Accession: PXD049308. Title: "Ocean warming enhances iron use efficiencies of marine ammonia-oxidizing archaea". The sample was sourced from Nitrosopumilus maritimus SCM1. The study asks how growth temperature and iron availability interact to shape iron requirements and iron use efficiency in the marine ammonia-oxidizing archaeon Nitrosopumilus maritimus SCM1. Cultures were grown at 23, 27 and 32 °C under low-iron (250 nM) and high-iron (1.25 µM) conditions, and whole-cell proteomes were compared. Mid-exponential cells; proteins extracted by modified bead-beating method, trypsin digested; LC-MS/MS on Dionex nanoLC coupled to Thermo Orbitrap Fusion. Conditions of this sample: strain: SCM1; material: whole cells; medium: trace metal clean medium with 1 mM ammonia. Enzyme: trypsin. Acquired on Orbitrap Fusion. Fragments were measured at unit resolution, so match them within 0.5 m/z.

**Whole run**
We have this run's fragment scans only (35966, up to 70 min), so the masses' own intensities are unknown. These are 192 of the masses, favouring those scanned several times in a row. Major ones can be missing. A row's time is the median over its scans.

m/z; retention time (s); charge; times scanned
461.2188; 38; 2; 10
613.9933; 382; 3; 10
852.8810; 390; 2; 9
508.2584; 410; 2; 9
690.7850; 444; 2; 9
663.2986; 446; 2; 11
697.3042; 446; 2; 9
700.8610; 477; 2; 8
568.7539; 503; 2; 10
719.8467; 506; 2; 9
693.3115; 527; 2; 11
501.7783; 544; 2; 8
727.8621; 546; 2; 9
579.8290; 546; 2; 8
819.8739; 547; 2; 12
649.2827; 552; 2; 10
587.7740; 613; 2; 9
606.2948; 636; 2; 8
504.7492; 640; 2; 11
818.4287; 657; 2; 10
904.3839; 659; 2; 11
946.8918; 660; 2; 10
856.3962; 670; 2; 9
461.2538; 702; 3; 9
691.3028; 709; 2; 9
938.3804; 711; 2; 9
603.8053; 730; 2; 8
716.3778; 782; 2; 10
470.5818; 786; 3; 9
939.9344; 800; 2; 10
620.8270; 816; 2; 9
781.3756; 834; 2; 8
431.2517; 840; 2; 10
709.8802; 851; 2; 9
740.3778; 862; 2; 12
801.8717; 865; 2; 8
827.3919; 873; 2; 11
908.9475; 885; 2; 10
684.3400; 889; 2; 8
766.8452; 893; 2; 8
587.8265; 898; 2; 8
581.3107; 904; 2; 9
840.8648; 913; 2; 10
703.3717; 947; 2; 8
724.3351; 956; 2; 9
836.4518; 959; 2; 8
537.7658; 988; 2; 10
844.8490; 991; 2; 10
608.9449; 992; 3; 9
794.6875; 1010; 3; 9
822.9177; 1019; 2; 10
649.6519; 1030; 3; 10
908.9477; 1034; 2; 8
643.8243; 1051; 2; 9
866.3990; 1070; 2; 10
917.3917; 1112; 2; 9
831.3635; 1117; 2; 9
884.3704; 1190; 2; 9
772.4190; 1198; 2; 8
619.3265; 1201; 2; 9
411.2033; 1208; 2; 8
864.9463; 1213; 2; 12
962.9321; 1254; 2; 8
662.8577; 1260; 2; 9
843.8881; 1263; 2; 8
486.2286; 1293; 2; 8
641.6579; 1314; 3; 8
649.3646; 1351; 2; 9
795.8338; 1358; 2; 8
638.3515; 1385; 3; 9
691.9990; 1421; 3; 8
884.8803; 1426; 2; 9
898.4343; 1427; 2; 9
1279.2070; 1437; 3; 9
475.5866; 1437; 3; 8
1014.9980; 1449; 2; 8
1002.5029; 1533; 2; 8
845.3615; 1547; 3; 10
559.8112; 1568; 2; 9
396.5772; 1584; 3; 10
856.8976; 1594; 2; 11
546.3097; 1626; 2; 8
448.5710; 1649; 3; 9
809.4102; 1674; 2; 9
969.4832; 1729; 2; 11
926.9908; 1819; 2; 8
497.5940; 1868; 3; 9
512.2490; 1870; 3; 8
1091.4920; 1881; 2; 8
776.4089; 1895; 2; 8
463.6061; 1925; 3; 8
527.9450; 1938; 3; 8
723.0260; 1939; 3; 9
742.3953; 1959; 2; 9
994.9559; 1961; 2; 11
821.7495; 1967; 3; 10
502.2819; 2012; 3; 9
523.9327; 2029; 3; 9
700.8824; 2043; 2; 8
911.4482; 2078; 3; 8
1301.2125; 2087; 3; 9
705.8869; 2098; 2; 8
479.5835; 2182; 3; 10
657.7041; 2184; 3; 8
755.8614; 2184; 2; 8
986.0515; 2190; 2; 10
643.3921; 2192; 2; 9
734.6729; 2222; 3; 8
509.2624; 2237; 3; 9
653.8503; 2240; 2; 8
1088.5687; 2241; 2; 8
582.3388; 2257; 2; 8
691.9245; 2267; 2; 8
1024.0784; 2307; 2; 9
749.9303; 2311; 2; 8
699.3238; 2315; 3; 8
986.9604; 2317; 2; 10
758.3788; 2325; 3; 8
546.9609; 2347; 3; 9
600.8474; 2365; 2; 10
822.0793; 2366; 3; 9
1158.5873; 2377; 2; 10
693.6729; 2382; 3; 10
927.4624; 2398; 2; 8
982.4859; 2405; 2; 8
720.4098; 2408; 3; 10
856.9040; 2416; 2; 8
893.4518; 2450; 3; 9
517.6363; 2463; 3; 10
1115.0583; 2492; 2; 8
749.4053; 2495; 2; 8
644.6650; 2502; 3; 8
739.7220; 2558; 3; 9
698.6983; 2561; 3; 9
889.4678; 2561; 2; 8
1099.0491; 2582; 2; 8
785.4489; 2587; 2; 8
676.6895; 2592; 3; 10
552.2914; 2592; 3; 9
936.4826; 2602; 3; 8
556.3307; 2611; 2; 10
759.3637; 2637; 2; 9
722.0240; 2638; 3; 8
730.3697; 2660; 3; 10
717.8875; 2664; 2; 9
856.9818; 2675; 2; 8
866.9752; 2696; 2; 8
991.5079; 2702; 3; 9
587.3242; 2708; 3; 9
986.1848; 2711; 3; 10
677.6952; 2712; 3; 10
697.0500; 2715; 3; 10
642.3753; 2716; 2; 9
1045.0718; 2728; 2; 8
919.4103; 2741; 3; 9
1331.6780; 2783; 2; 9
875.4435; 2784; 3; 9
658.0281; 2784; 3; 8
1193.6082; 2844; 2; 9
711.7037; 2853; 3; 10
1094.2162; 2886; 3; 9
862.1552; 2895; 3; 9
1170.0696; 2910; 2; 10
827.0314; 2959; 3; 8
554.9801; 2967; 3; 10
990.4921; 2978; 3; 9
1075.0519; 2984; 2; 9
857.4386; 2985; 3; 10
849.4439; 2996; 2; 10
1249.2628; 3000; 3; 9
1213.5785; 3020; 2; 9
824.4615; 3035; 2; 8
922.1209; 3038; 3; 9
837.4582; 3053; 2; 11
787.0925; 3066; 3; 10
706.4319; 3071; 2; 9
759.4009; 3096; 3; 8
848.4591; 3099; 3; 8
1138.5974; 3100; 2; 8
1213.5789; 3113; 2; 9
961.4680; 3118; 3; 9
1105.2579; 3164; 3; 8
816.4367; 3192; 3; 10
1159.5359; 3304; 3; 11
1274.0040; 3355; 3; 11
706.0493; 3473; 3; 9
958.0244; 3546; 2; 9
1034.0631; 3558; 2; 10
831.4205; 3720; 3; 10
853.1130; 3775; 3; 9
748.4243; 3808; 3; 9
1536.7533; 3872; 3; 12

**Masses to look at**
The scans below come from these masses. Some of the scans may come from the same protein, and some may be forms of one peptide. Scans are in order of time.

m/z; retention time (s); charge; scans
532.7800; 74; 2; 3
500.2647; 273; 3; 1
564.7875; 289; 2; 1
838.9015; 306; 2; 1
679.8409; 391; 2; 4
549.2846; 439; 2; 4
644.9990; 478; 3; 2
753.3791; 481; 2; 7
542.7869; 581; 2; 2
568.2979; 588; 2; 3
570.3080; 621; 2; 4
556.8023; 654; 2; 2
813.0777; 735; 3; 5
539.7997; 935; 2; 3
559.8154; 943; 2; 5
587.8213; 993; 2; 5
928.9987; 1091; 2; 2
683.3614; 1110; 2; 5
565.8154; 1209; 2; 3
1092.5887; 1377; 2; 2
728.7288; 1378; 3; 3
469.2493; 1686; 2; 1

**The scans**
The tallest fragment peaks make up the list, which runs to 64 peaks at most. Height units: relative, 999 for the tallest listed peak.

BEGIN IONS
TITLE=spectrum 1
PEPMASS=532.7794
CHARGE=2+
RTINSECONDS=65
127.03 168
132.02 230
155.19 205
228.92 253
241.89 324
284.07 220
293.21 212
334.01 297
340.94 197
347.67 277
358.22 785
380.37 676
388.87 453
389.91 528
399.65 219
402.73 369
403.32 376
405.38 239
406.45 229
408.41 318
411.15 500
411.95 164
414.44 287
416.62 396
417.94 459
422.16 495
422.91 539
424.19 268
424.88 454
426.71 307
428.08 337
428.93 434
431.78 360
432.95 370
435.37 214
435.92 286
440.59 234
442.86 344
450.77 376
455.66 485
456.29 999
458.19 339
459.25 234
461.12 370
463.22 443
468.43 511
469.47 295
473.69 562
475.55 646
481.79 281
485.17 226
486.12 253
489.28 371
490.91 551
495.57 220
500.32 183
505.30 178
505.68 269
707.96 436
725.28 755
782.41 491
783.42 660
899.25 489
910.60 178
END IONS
Peaks accounted for:
mz,ion
500.32,y6
725.28,y8 +PQ
782.41,y9 +G
910.60,y10 +Q
155.19,b2 +GP
127.03,a2
Call: GPQGPQGPAGAK (90%)

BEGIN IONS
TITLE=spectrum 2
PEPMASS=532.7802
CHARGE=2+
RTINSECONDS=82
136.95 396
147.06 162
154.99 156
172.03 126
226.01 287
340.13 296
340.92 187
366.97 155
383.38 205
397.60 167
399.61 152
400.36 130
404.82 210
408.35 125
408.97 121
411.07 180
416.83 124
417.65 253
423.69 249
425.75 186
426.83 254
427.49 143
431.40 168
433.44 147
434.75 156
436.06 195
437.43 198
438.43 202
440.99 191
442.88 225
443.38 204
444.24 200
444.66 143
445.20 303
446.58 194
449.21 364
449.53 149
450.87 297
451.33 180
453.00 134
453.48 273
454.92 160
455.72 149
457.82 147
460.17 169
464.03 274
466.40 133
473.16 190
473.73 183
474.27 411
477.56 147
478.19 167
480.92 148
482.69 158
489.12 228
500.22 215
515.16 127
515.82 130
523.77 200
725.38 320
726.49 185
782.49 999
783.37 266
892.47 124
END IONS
The same precursor as scan 1 and at about the same time. The peaks in common include that scan's b2, y6, y8 and y9.
Peaks accounted for:
mz,ion
147.06,y1 +K
443.38,y5
500.22,y6 +G
725.38,y8 +PQ
782.49,y9 +G
154.99,b2 +GP
340.13,b4 +QG
136.95,b2-H2O
523.77,parent-H2O^2
726.49,y8 13C
783.37,y9 13C
Call: GPQGPQGPAGAK (99%)

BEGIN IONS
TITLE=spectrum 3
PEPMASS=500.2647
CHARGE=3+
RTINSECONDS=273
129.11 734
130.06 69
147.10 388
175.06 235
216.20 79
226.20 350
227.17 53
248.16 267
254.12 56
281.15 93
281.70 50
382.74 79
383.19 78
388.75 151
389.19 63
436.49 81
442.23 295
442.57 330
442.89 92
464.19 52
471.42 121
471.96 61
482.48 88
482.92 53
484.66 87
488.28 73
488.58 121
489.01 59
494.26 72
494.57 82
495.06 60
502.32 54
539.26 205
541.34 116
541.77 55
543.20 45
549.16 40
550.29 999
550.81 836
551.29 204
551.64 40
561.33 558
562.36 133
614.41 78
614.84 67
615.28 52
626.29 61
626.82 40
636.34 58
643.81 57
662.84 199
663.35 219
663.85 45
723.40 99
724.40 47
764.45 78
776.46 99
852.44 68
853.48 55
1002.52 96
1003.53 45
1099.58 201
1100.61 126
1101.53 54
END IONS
Peaks accounted for:
mz,ion
147.10,y1 +K
248.16,y2 +T
464.19,y4 +SE
561.33,y5 +P
281.15,y5^2
776.46,y7 +SK
388.75,y7^2
1002.52,y9 +PE
1099.58,y10 +P
550.29,y10^2
614.41,y11^2 +K
663.35,y12^2 +P
442.57,y12^3
471.42,y13^3 +S
175.06,b2 +SS
723.40,b7
626.29,b12^2
129.11,y1-H2O
543.20,y5-H2O
541.34,y10-H2O^2
254.12,b3-H2O
383.19,b4-NH3
494.57,parent-H2O^3
562.36,y5 13C
724.40,b7 13C
1003.53,y9 13C
1100.61,y10 13C
Call: SSPKPPESKPSETK (99%)

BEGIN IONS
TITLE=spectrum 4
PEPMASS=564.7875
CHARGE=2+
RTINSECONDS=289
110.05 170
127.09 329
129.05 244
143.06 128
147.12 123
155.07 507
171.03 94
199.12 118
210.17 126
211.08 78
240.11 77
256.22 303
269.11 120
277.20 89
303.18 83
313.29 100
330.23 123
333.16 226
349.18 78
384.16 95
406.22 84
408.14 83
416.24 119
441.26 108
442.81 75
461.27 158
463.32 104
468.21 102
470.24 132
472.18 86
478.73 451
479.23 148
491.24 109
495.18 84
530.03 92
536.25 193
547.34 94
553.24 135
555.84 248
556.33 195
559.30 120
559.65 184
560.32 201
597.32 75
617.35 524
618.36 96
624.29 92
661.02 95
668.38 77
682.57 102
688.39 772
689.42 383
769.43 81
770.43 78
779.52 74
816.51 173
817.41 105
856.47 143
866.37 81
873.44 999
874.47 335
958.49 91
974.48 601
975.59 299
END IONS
Peaks accounted for:
mz,ion
147.12,y1 +K
333.16,y3 +GE
461.27,y4 +Q
560.32,y5 +V
617.35,y6 +G
688.39,y7 +A
816.51,y8 +Q
873.44,y9 +G
974.48,y10 +T
536.25,y11^2 +P
155.07,b2 +GP
256.22,b3 +T
313.29,b4 +G
441.26,b5 +Q
668.38,b8 +AGV
856.47,y9-NH3
495.18,b6-NH3
779.52,b9-NH3
127.09,a2
555.84,parent-H2O^2
618.36,y6 13C
689.42,y7 13C
817.41,y8 13C
874.47,y9 13C
975.59,y10 13C
Call: GPTGQAGVQGEK (99%)

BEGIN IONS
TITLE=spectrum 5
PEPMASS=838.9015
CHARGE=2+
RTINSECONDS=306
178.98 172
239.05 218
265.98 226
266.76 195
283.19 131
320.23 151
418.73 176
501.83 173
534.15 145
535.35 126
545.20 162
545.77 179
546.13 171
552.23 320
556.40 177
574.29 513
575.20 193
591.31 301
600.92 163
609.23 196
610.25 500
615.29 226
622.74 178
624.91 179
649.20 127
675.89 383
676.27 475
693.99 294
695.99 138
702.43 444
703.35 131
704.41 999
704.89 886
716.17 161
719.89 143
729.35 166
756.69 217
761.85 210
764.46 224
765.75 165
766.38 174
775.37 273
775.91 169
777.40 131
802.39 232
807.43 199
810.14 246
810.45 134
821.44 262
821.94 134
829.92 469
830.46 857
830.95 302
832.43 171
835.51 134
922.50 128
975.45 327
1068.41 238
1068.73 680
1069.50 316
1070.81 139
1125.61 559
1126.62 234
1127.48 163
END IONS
Peaks accounted for:
mz,ion
574.29,y6
702.43,y7 +K
1068.73,y11
1125.61,y12 +G
676.27,y14^2 +PQ
704.41,y15^2 +G
761.85,y16^2 +D
810.45,y17^2 +P
552.23,b6
609.23,b7 +G
975.45,b11
591.31,b7-H2O
775.37,a9
832.43,a10
829.92,parent-H2O^2
575.20,y6 13C
703.35,y7 13C
1126.62,y12 13C
Call: GPDGPQGPPGDKGPTGDK (99%)

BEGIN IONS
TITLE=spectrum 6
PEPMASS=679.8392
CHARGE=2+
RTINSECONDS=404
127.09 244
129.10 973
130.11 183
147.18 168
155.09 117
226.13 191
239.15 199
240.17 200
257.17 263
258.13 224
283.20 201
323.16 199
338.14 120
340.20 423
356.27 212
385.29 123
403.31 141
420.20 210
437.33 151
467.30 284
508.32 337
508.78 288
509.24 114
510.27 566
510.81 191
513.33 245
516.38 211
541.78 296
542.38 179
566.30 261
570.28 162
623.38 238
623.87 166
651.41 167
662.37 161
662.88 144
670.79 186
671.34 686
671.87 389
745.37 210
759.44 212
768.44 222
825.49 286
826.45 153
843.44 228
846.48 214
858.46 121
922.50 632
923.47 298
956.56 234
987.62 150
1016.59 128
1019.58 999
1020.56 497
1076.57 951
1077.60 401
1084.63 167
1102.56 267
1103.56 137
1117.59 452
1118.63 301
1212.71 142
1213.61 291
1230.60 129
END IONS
Peaks accounted for:
mz,ion
147.18,y1 +K
513.33,y5
570.28,y6 +G
671.34,y7 +T
768.44,y8 +P
825.49,y9 +G
922.50,y10 +P
1019.58,y11 +P
510.27,y11^2
1076.57,y12 +G
651.41,y14^2 +PQ
155.09,b2 +GP
283.20,b3 +Q
340.20,b4 +G
437.33,b5 +P
846.48,b10
1212.71,b14
129.10,y1-H2O
323.16,b4-NH3
420.20,b5-NH3
516.38,b6-H2O
127.09,a2
670.79,parent-H2O^2
826.45,y9 13C
923.47,y10 13C
1020.56,y11 13C
1077.60,y12 13C
Call: GPQGPPGPTGPPGDK (99%)

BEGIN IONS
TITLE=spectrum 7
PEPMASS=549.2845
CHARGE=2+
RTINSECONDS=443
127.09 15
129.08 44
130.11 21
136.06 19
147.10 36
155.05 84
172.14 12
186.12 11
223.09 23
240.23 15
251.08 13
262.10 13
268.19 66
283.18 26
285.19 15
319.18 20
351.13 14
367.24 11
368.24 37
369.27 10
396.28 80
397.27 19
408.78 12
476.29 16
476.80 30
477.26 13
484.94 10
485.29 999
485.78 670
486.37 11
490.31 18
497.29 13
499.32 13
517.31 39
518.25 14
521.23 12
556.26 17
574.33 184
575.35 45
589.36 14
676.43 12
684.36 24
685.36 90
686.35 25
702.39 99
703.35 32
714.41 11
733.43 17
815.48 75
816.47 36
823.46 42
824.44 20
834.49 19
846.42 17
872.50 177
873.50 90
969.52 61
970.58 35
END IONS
Peaks accounted for:
mz,ion
147.10,y1 +K
517.31,y5
574.33,y6 +G
702.39,y7 +Q
815.48,y8 +L
872.50,y9 +G
969.52,y10 +P
485.29,y10^2
129.08,b2 +GA
283.18,b4 +PG
396.28,b5 +L
684.36,y7-H2O
685.36,y7-NH3
368.24,a5
397.27,b5 13C
518.25,y5 13C
575.35,y6 13C
686.35,y7-NH3 13C
703.35,y7 13C
816.47,y8 13C
873.50,y9 13C
970.58,y10 13C
Call: GAPGLQGPTGDK (99%)

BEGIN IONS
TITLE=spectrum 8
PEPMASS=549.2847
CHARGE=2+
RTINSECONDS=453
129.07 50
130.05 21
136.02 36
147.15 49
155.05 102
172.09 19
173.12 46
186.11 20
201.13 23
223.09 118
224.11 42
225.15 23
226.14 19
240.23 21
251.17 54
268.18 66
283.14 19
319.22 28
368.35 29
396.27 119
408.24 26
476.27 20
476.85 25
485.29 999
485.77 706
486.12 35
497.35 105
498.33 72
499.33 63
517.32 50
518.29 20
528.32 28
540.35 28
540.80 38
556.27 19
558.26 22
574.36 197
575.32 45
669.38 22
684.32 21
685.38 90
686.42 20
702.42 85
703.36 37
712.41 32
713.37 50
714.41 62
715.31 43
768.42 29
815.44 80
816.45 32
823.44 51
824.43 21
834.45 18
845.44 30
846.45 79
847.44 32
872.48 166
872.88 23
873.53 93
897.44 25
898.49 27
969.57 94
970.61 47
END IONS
The same precursor as scan 7 and at about the same time. Shared peaks include that scan's y1, y5, y6, y7, y8, y9, y10 and y10^2.
Peaks accounted for:
mz,ion
147.15,y1 +K
319.22,y3 +GD
517.32,y5 +PT
574.36,y6 +G
702.42,y7 +Q
815.44,y8 +L
408.24,y8^2
872.48,y9 +G
969.57,y10 +P
485.29,y10^2
129.07,b2 +GA
283.14,b4 +PG
396.27,b5 +L
556.27,y6-H2O
684.32,y7-H2O
685.38,y7-NH3
368.35,a5
540.35,parent-H2O^2
518.29,y5 13C
575.32,y6 13C
686.42,y7-NH3 13C
703.36,y7 13C
816.45,y8 13C
970.61,y10 13C
Call: GAPGLQGPTGDK (99%)

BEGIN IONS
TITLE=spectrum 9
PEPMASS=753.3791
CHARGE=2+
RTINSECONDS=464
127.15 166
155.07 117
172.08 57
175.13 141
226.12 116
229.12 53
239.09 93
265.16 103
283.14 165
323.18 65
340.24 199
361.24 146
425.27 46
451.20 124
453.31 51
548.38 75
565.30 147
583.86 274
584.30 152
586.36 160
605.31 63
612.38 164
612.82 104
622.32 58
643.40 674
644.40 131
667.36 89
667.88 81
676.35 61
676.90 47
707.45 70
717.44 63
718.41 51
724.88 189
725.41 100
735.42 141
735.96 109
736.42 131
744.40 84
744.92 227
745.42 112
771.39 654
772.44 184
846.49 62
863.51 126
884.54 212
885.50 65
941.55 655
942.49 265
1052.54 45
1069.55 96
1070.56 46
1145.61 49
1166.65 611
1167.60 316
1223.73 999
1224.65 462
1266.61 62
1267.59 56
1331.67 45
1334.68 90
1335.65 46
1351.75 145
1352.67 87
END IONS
Peaks accounted for:
mz,ion
175.13,y1 +R
361.24,y3 +GE
586.36,y5 +PQ
643.40,y6 +G
771.39,y7 +Q
884.54,y8 +I
941.55,y9 +G
1069.55,y10 +Q
1166.65,y11 +P
583.86,y11^2
1223.73,y12 +G
612.38,y12^2
1351.75,y13 +Q
676.35,y13^2
724.88,y14^2 +P
155.07,b2 +GP
283.14,b3 +Q
340.24,b4 +G
565.30,b6 +PQ
622.32,b7 +G
735.42,b8 +I
863.51,b9 +Q
1145.61,b12 +GPQ
1331.67,b14 +GE
1052.54,y10-NH3
1334.68,y13-NH3
667.36,y13-H2O^2
265.16,b3-H2O
323.18,b4-NH3
548.38,b6-NH3
605.31,b7-NH3
717.44,b8-H2O
846.49,b9-NH3
127.15,a2
707.45,a8
744.40,parent-H2O^2
644.40,y6 13C
772.44,y7 13C
885.50,y8 13C
942.49,y9 13C
1070.56,y10 13C
1167.60,y11 13C
1224.65,y12 13C
1335.65,y13-NH3 13C
1352.67,y13 13C
Call: GPQGPQGIQGPQGER (99%)

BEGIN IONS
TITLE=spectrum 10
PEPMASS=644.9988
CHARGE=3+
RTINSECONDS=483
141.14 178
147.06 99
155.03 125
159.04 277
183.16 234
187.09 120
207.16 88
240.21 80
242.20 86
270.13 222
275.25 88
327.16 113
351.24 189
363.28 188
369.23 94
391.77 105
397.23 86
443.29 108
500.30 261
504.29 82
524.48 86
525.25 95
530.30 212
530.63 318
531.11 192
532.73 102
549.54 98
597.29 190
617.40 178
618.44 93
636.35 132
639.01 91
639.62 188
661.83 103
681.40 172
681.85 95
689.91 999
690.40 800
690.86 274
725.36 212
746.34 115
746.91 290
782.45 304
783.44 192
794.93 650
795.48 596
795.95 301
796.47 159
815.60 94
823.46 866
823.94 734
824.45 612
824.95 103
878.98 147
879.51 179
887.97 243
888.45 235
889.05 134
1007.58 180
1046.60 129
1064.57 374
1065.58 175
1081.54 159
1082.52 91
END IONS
Relative to scan 2, the neutral mass is about 868.43 Da heavier. Shared peaks include that scan's y1, y5, y6, y8 and y9.
Peaks accounted for:
mz,ion
147.06,y1 +K
275.25,y3 +GA
443.29,y5 +PA
500.30,y6 +G
725.36,y8 +PQ
363.28,y8^2
782.45,y9 +G
391.77,y9^2
1007.58,y11 +PQ
504.29,y11^2
1064.57,y12 +G
532.73,y12^2
597.29,y13^2 +K
661.83,y14^2 +E
689.91,y15^2 +G
530.63,y17^3 +PI
823.46,y18^2 +G
887.97,y19^2 +E
159.04,b2 +GT
270.13,b3-H2O
327.16,b4-H2O
746.34,y16^2 or b16^2
783.44,y9 13C
1065.58,y12 13C
Call: GTEGPIGEKGPQGPQGPAGAK (99%)

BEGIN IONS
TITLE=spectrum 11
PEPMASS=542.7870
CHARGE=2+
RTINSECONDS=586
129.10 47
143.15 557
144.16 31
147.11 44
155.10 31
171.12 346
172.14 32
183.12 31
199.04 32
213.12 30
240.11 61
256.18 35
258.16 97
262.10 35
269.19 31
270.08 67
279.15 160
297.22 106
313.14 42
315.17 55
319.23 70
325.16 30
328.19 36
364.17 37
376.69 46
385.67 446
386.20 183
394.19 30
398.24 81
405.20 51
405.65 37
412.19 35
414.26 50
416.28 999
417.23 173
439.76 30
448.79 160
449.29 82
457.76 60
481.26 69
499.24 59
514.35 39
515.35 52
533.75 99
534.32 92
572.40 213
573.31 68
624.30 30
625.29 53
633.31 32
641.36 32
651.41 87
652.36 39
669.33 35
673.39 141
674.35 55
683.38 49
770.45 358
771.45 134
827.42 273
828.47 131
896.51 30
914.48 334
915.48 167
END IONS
Peaks accounted for:
mz,ion
147.11,y1 +K
262.10,y2 +D
319.23,y3 +G
416.28,y4 +P
515.35,y5 +V
572.40,y6 +G
673.39,y7 +T
770.45,y8 +P
385.67,y8^2
827.42,y9 +G
414.26,y9^2
914.48,y10 +S
457.76,y10^2
514.35,y11^2 +L
171.12,b2 +GL
258.16,b3 +S
315.17,b4 +G
412.19,b5 +P
669.33,b8 +TGV
129.10,y1-H2O
398.24,y4-H2O
896.51,y10-H2O
448.79,y10-H2O^2
240.11,b3-H2O
297.22,b4-H2O
394.19,b5-H2O
651.41,b8-H2O
143.15,a2
641.36,a8
533.75,parent-H2O^2
417.23,y4 13C
573.31,y6 13C
652.36,b8-H2O 13C
674.35,y7 13C
771.45,y8 13C
828.47,y9 13C
915.48,y10 13C
Call: GLSGPTGVPGDK (99%)

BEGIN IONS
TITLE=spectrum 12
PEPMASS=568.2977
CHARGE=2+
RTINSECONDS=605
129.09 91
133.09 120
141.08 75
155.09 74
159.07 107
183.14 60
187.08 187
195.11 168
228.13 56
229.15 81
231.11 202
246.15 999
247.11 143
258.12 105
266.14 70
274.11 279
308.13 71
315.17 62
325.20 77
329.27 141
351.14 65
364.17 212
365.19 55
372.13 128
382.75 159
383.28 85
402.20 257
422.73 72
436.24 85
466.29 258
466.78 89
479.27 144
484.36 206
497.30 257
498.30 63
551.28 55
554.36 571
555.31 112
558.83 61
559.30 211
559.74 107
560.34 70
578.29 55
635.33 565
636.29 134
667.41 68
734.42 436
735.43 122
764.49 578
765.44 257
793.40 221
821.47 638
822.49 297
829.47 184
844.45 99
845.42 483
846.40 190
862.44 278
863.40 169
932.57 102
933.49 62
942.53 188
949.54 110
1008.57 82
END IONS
Peaks accounted for:
mz,ion
329.27,y3 +GPR
497.30,y5 +PA
554.36,y6 +G
667.41,y7 +L
764.49,y8 +P
382.75,y8^2
821.47,y9 +G
949.54,y10 +Q
187.08,b2 +GE
315.17,b3 +Q
372.13,b4 +G
479.27,y5-H2O
159.07,a2
559.30,parent-H2O^2
498.30,y5 13C
555.31,y6 13C
765.44,y8 13C
822.49,y9 13C
Call: GEQGPLGPAGPR (99%)

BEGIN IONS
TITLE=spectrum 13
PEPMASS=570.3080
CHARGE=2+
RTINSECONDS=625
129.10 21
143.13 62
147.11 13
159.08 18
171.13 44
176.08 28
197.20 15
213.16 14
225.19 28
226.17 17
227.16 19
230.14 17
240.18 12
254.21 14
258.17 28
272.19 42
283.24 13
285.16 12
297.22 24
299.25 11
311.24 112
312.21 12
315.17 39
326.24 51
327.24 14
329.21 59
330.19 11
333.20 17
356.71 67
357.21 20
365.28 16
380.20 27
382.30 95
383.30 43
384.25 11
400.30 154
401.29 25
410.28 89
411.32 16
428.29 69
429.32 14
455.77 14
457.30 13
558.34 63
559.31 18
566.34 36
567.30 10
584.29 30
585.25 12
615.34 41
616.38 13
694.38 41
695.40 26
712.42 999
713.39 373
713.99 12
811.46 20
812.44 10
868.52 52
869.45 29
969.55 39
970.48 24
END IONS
Peaks accounted for:
mz,ion
558.34,y5
615.34,y6 +G
712.42,y7 +P
356.71,y7^2
868.52,y9 +GV
969.55,y10 +T
171.13,b2 +GL
272.19,b3 +T
329.21,b4 +G
428.29,b5 +V
129.10,y1-H2O
258.17,y2-H2O
315.17,y3-H2O
694.38,y7-H2O
311.24,b4-H2O
410.28,b5-H2O
143.13,a2
400.30,a5
411.32,b5-H2O 13C
429.32,b5 13C
559.31,y5 13C
616.38,y6 13C
713.39,y7 13C
869.45,y9 13C
970.48,y10 13C
Call: GLTGVPGPQGEK (99%)

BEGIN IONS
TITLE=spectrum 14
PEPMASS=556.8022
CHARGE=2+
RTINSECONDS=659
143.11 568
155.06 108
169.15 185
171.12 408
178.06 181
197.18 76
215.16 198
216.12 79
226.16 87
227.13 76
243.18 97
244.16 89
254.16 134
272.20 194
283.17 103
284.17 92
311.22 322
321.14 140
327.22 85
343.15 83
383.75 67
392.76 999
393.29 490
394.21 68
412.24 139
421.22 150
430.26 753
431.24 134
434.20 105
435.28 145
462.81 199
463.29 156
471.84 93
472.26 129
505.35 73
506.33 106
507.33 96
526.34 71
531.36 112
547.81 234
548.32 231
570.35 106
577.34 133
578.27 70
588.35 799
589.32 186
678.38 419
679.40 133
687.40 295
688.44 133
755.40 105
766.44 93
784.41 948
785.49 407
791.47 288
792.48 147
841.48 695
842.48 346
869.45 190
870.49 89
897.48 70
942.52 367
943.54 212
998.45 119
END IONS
Peaks accounted for:
mz,ion
430.26,y4
531.36,y5 +T
588.35,y6 +G
687.40,y7 +V
784.41,y8 +P
392.76,y8^2
841.48,y9 +G
421.22,y9^2
942.52,y10 +T
471.84,y10^2
171.12,b2 +GL
272.20,b3 +T
570.35,y6-H2O
766.44,y8-H2O
383.75,y8-H2O^2
254.16,b3-H2O
311.22,b4-H2O
143.11,a2
412.24,y4-H2O or y9-H2O^2
547.81,parent-H2O^2
431.24,y4 13C
589.32,y6 13C
688.44,y7 13C
785.49,y8 13C
842.48,y9 13C
943.54,y10 13C
Call: GLTGPVGTPGEK (99%)

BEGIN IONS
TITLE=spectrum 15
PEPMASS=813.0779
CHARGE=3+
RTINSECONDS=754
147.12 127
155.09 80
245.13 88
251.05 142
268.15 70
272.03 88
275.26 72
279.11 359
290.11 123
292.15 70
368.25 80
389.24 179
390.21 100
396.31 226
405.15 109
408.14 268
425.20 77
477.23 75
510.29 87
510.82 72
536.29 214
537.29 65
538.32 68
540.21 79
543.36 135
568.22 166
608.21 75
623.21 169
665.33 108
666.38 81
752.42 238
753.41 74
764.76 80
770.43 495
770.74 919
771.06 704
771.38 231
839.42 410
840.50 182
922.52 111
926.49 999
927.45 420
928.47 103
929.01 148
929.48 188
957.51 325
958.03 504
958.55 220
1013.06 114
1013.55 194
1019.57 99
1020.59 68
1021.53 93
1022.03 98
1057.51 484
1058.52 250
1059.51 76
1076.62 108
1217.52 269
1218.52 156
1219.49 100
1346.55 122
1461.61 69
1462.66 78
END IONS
Compared with scan 6, this peptide measures about 1078.55 Da heavier. The peaks in common include that scan's y1, y10, y11, y11^2 and y12.
Peaks accounted for:
mz,ion
147.12,y1 +K
922.52,y10
1019.57,y11 +P
510.29,y11^2
1076.62,y12 +G
929.01,y20^2
957.51,y21^2 +G
1021.53,y22^2 +Q
770.74,y25^3 +PGL
396.31,b5
540.21,b12^2
245.13,y2-NH3
608.21,b14-H2O^2
368.25,a5
1020.59,y11 13C
Call: GAPGLQGPTGDKGPQGPPGPTGPPGDK (90%)

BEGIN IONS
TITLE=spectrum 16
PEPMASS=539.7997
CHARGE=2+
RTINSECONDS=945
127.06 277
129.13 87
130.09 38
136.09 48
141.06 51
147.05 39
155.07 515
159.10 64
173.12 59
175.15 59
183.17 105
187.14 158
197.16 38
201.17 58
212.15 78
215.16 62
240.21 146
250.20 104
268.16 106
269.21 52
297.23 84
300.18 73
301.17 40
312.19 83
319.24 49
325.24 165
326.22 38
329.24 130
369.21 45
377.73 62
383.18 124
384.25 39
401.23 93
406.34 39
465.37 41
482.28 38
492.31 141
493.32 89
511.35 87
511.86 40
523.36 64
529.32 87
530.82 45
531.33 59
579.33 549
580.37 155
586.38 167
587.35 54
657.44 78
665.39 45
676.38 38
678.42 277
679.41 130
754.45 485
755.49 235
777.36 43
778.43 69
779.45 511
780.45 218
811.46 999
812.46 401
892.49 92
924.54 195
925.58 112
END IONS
Peaks accounted for:
mz,ion
147.05,y1 +K
319.24,y3 +GD
529.32,y5 +PL
586.38,y6 +G
657.44,y7 +A
329.24,y7^2
754.45,y8 +P
377.73,y8^2
811.46,y9 +G
406.34,y9^2
924.54,y10 +I
155.07,b2 +GP
268.16,b3 +I
325.24,b4 +G
493.32,b6 +PA
129.13,y1-H2O
250.20,b3-H2O
127.06,a2
240.21,a3
297.23,a4
465.37,a6
511.35,y5-H2O or y11^2
530.82,parent-H2O^2
587.35,y6 13C
755.49,y8 13C
812.46,y9 13C
925.58,y10 13C
Call: GPIGPAGPLGDK (99%)

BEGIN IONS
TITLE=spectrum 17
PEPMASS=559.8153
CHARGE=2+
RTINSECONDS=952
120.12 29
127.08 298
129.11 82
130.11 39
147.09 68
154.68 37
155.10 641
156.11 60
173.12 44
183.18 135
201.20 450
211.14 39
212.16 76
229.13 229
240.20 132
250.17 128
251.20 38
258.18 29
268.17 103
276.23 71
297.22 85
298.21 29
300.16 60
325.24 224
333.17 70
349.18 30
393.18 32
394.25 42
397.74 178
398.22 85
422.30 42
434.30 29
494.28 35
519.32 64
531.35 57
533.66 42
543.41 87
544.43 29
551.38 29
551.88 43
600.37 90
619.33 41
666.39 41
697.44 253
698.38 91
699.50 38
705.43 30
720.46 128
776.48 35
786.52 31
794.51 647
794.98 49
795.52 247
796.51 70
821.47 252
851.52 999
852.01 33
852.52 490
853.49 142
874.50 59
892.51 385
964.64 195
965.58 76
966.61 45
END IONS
Peaks accounted for:
mz,ion
147.09,y1 +K
276.23,y2 +E
333.17,y3 +G
543.41,y5 +PI
600.37,y6 +G
697.44,y7 +P
794.51,y8 +P
397.74,y8^2
851.52,y9 +G
964.64,y10 +I
531.35,y11^2 +P
155.10,b2 +GP
268.17,b3 +I
325.24,b4 +G
422.30,b5 +P
519.32,b6 +P
786.52,b9 +GPI
129.11,y1-H2O
258.18,y2-H2O
776.48,y8-H2O
250.17,b3-H2O
127.08,a2
240.20,a3
297.22,a4
394.25,a5
544.43,y5 13C
698.38,y7 13C
965.58,y10 13C
Call: GPIGPPGPIGEK (99%)

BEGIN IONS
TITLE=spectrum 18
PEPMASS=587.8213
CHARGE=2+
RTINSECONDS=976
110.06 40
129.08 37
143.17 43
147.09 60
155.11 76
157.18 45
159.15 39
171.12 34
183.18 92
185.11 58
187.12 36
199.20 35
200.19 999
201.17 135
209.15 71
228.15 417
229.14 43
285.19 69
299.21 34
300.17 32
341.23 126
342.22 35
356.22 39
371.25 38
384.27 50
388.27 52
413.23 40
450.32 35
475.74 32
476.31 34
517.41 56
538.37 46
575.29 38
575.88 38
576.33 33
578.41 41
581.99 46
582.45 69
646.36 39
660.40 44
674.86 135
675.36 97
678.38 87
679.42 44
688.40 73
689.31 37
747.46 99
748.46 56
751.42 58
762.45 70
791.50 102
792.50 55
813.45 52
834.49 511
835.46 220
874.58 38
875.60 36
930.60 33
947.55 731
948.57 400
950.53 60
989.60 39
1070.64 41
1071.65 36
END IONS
Peaks accounted for:
mz,ion
147.09,y1 +K
388.27,y3 +QI
517.41,y4 +E
646.36,y5 +E
747.46,y6 +T
834.49,y7 +S
947.55,y8 +I
228.15,b2 +NI
341.23,b3 +I
129.08,y1-H2O
371.25,y3-NH3
930.60,y8-NH3
200.19,a2
748.46,y6 13C
835.46,y7 13C
948.57,y8 13C
Call: NIISTEEQIK (99%)

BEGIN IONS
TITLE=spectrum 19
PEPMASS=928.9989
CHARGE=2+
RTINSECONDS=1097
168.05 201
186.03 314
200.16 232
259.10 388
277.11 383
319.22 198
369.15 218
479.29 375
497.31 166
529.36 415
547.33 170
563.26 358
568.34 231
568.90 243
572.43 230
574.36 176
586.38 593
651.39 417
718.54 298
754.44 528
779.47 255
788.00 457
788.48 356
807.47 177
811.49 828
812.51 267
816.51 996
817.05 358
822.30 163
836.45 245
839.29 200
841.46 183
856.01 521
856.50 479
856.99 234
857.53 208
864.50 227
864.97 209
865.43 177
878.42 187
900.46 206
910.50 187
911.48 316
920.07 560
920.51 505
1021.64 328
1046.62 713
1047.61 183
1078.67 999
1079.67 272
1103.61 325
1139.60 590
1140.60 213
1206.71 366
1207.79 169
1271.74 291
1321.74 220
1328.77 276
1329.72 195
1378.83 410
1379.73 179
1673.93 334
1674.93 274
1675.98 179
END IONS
Compared with scan 16, this peptide measures about 778.40 Da heavier. Recurring here: that scan's y3, y5, y6, y8 and y9. Shifted by that mass: that scan's b3 to 1046.62 (b12 here), b4 to 1103.61 (b13 here), b6 to 1271.74 (b15 here).
Peaks accounted for:
mz,ion
319.22,y3 +GDK
529.36,y5 +PL
586.38,y6 +G
754.44,y8 +PA
811.49,y9 +G
1021.64,y11 +PI
1078.67,y12 +G
1206.71,y13 +K
1321.74,y14 +D
1378.83,y15 +G
788.00,y17^2 +PV
816.51,y18^2 +G
900.46,y20^2 +PA
479.29,b6
651.39,b8 +GD
779.47,b9 +K
836.45,b10 +G
1046.62,b12 +PI
1103.61,b13 +G
1271.74,b15 +PA
1328.77,b16 +G
856.01,b20^2
568.34,y6-H2O
807.47,y18-H2O^2
920.07,parent-H2O^2
812.51,y9 13C
1047.61,b12 13C
1079.67,y12 13C
1207.79,y13 13C
1329.72,b16 13C
1379.73,y15 13C
Call: GPAGPVGDKGPIGPAGPLGDK (99%)

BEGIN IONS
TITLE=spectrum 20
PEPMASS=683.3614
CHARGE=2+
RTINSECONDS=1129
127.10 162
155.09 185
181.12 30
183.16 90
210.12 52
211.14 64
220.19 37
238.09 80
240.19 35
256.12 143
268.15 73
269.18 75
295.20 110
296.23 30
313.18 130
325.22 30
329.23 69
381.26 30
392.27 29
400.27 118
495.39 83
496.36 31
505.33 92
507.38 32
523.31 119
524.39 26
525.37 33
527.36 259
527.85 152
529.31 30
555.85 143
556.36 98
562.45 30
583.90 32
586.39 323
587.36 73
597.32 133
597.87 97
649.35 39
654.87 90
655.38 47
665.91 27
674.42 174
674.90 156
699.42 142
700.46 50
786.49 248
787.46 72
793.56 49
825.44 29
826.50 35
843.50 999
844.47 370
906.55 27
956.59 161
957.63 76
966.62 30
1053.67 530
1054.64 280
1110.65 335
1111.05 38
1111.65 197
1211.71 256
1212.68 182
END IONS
Peaks accounted for:
mz,ion
329.23,y3 +GPR
400.27,y4 +A
529.31,y5 +E
586.39,y6 +G
699.42,y7 +I
786.49,y8 +S
843.50,y9 +G
956.59,y10 +I
1053.67,y11 +P
527.36,y11^2
1110.65,y12 +G
555.85,y12^2
1211.71,y13 +T
654.87,y14^2 +P
155.09,b2 +GP
256.12,b3 +T
313.18,b4 +G
523.31,b6 +PI
966.62,b11
825.44,y9-H2O
826.50,y9-NH3
238.09,b3-H2O
295.20,b4-H2O
392.27,b5-H2O
505.33,b6-H2O
562.45,b7-H2O
649.35,b8-H2O
127.10,a2
495.39,a6
674.42,parent-H2O^2
524.39,b6 13C
587.36,y6 13C
700.46,y7 13C
787.46,y8 13C
844.47,y9 13C
957.63,y10 13C
1054.64,y11 13C
1212.68,y13 13C
Call: GPTGPIGSIGEAGPR (99%)

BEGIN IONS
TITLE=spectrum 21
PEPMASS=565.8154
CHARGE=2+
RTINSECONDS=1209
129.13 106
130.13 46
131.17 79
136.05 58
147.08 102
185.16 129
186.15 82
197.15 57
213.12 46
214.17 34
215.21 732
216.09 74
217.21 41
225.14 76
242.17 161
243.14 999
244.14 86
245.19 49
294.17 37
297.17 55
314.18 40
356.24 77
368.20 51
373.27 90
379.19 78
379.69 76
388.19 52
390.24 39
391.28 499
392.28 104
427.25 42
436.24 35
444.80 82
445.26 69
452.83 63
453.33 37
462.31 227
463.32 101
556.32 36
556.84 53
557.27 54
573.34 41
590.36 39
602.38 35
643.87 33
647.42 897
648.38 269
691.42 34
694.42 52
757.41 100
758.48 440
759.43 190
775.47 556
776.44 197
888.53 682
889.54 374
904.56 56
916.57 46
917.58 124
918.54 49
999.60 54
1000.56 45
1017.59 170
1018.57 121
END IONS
Peaks accounted for:
mz,ion
147.08,y1 +K
294.17,y2 +F
391.28,y3 +P
462.31,y4 +A
590.36,y5 +Q
647.42,y6 +G
775.47,y7 +Q
888.53,y8 +I
444.80,y8^2
1017.59,y9 +E
243.14,b2 +LE
356.24,b3 +I
129.13,y1-H2O
373.27,y3-H2O
573.34,y5-NH3
757.41,y7-H2O
999.60,y9-H2O
225.14,b2-H2O
215.21,a2
556.84,parent-H2O^2
392.28,y3 13C
648.38,y6 13C
776.44,y7 13C
889.54,y8 13C
1018.57,y9 13C
Call: LEIQGQAPFK (99%)

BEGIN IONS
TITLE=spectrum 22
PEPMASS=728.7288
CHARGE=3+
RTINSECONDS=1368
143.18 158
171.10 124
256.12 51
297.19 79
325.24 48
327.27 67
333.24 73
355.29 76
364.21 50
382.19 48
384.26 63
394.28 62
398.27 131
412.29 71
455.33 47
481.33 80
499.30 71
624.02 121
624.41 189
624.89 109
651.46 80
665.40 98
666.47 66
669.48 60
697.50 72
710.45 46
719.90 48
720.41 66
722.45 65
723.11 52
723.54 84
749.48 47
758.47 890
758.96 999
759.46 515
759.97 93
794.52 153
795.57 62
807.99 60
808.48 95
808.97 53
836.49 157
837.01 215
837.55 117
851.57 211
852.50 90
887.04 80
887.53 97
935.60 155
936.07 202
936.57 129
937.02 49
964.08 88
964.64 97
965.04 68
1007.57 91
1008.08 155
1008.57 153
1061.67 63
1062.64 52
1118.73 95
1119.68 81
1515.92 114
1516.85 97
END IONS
Relative to scan 17, the neutral mass is about 1065.55 Da heavier. The peaks in common include that scan's y3, y7, y8, y9 and y10.
Peaks accounted for:
mz,ion
333.24,y3 +GEK
697.50,y7
794.52,y8 +P
851.57,y9 +G
964.64,y10 +I
1061.67,y11 +P
1118.73,y12 +G
624.02,y13^2 +K
1515.92,y16 +PGD
758.47,y16^2
807.99,y17^2 +V
836.49,y18^2 +G
887.04,y19^2 +T
935.60,y20^2 +P
964.08,y21^2 +G
1007.57,y22^2 +S
171.10,b2 +GL
412.29,b5 +SGP
669.48,b8 +TGV
297.19,b4-H2O
394.28,b5-H2O
651.46,b8-H2O
143.18,a2
723.11,parent-H2O^3
795.57,y8 13C
852.50,y9 13C
1062.64,y11 13C
1119.68,y12 13C
1516.85,y16 13C
Call: GLSGPTGVPGDKGPIGPPGPIGEK (99%)

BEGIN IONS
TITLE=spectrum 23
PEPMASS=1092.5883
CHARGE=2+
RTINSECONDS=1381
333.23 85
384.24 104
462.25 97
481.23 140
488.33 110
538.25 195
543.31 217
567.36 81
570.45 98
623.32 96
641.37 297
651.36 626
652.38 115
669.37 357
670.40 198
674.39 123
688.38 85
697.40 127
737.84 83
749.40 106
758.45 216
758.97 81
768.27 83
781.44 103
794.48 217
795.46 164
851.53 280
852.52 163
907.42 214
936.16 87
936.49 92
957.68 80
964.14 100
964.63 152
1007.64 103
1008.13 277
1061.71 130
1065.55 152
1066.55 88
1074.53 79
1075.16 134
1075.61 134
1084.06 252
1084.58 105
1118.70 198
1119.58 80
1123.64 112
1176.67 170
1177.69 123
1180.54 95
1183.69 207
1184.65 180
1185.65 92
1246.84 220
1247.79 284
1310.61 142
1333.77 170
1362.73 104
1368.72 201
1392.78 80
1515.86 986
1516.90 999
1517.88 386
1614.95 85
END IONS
Same neutral mass as scan 22, in a different charge state and at about the same time. The peaks in common include scan 22's y9, y10, y11, y12, y16, y16^2, y21^2 and y22^2.
Peaks accounted for:
mz,ion
333.23,y3 +GEK
543.31,y5 +PI
697.40,y7 +PG
794.48,y8 +P
851.53,y9 +G
964.63,y10 +I
1061.71,y11 +P
1118.70,y12 +G
1246.84,y13 +K
1515.86,y16 +PGD
758.45,y16^2
1614.95,y17 +V
964.14,y21^2
1007.64,y22^2 +S
570.45,b7
669.37,b8 +V
1123.64,b13
1333.77,b15 +PI
651.36,b8-H2O
384.24,a5
641.37,a8
749.40,b9-NH3 or y16-H2O^2
652.38,b8-H2O 13C
670.40,b8 13C
852.52,y9 13C
1119.58,y12 13C
1516.90,y16 13C
Call: GLSGPTGVPGDKGPIGPPGPIGEK (99%)

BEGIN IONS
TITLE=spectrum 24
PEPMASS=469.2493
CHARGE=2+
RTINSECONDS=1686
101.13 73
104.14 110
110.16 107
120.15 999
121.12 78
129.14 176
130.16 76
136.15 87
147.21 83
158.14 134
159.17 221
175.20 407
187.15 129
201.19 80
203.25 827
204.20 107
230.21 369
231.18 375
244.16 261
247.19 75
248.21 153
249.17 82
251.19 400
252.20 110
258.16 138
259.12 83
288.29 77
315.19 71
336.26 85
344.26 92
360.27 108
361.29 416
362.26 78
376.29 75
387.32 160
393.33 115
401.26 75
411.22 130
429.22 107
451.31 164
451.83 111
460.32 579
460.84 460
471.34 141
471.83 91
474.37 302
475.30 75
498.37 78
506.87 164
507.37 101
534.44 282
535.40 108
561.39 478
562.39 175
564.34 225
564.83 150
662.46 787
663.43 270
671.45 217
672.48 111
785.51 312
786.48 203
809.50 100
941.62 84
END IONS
Peaks accounted for:
mz,ion
175.20,y1 +R
361.29,y2 +W
474.37,y3 +L
561.39,y4 +S
662.46,y5 +T
809.50,y6 +F
158.14,y1-NH3
344.26,y2-NH3
258.16,b2-H2O
360.27,b3-NH3
101.13,a1
248.21,a2
460.32,parent-H2O^2
120.15,immonium F
159.17,immonium W
362.26,y2 13C
475.30,y3 13C
562.39,y4 13C
663.43,y5 13C
Call: QFTSLWR (99%)

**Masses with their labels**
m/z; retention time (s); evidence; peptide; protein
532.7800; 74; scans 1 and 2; GPQGPQGPAGAK; Collagen triple helix repeat (A9A489)
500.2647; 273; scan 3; SSPKPPESKPSETK; Collagen triple helix repeat (A9A489)
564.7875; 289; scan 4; GPTGQAGVQGEK; Collagen triple helix repeat (A9A489)
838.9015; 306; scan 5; GPDGPQGPPGDKGPTGDK; Collagen triple helix repeat (A9A489)
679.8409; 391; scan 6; GPQGPPGPTGPPGDK; Collagen triple helix repeat (A9A489)
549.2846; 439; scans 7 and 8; GAPGLQGPTGDK; Collagen triple helix repeat (A9A489)
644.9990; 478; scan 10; GTEGPIGEKGPQGPQGPAGAK; Collagen triple helix repeat (A9A489)
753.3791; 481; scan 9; GPQGPQGIQGPQGER; Collagen triple helix repeat (A9A489)
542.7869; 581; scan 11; GLSGPTGVPGDK; Collagen triple helix repeat (A9A489)
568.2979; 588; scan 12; GEQGPLGPAGPR; Collagen triple helix repeat (A9A489)
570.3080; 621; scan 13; GLTGVPGPQGEK; Collagen triple helix repeat (A9A489)
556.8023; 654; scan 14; GLTGPVGTPGEK; Collagen triple helix repeat (A9A489)
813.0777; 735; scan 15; GAPGLQGPTGDKGPQGPPGPTGPPGDK; Collagen triple helix repeat (A9A489)
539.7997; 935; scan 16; GPIGPAGPLGDK; Collagen triple helix repeat (A9A489)
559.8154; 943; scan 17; GPIGPPGPIGEK; Collagen triple helix repeat (A9A489)
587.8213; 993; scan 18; NIISTEEQIK; Collagen triple helix repeat (A9A489)
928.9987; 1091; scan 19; GPAGPVGDKGPIGPAGPLGDK; Collagen triple helix repeat (A9A489)
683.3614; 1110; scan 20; GPTGPIGSIGEAGPR; Collagen triple helix repeat (A9A489)
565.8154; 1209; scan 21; LEIQGQAPFK; Collagen triple helix repeat (A9A489)
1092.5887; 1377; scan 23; GLSGPTGVPGDKGPIGPPGPIGEK; Collagen triple helix repeat (A9A489)
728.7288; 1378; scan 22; GLSGPTGVPGDKGPIGPPGPIGEK; Collagen triple helix repeat (A9A489)
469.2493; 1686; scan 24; QFTSLWR; Collagen triple helix repeat (A9A489)

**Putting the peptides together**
- Scans 1, 2, 3, 4, 5, 6, 7, 8, 9, 10, 11, 12, 13, 14, 15, 16, 17, 18, 19, 20, 21, 22, 23 and 24: 21 peptides of Collagen triple helix repeat (Nmar_0682, A9A489). These scans cover residues 7-16, 41-47, 104-117, 146-190, 290-313, 326-370, 374-406, 452-493 and 527-536 of its 542 residues.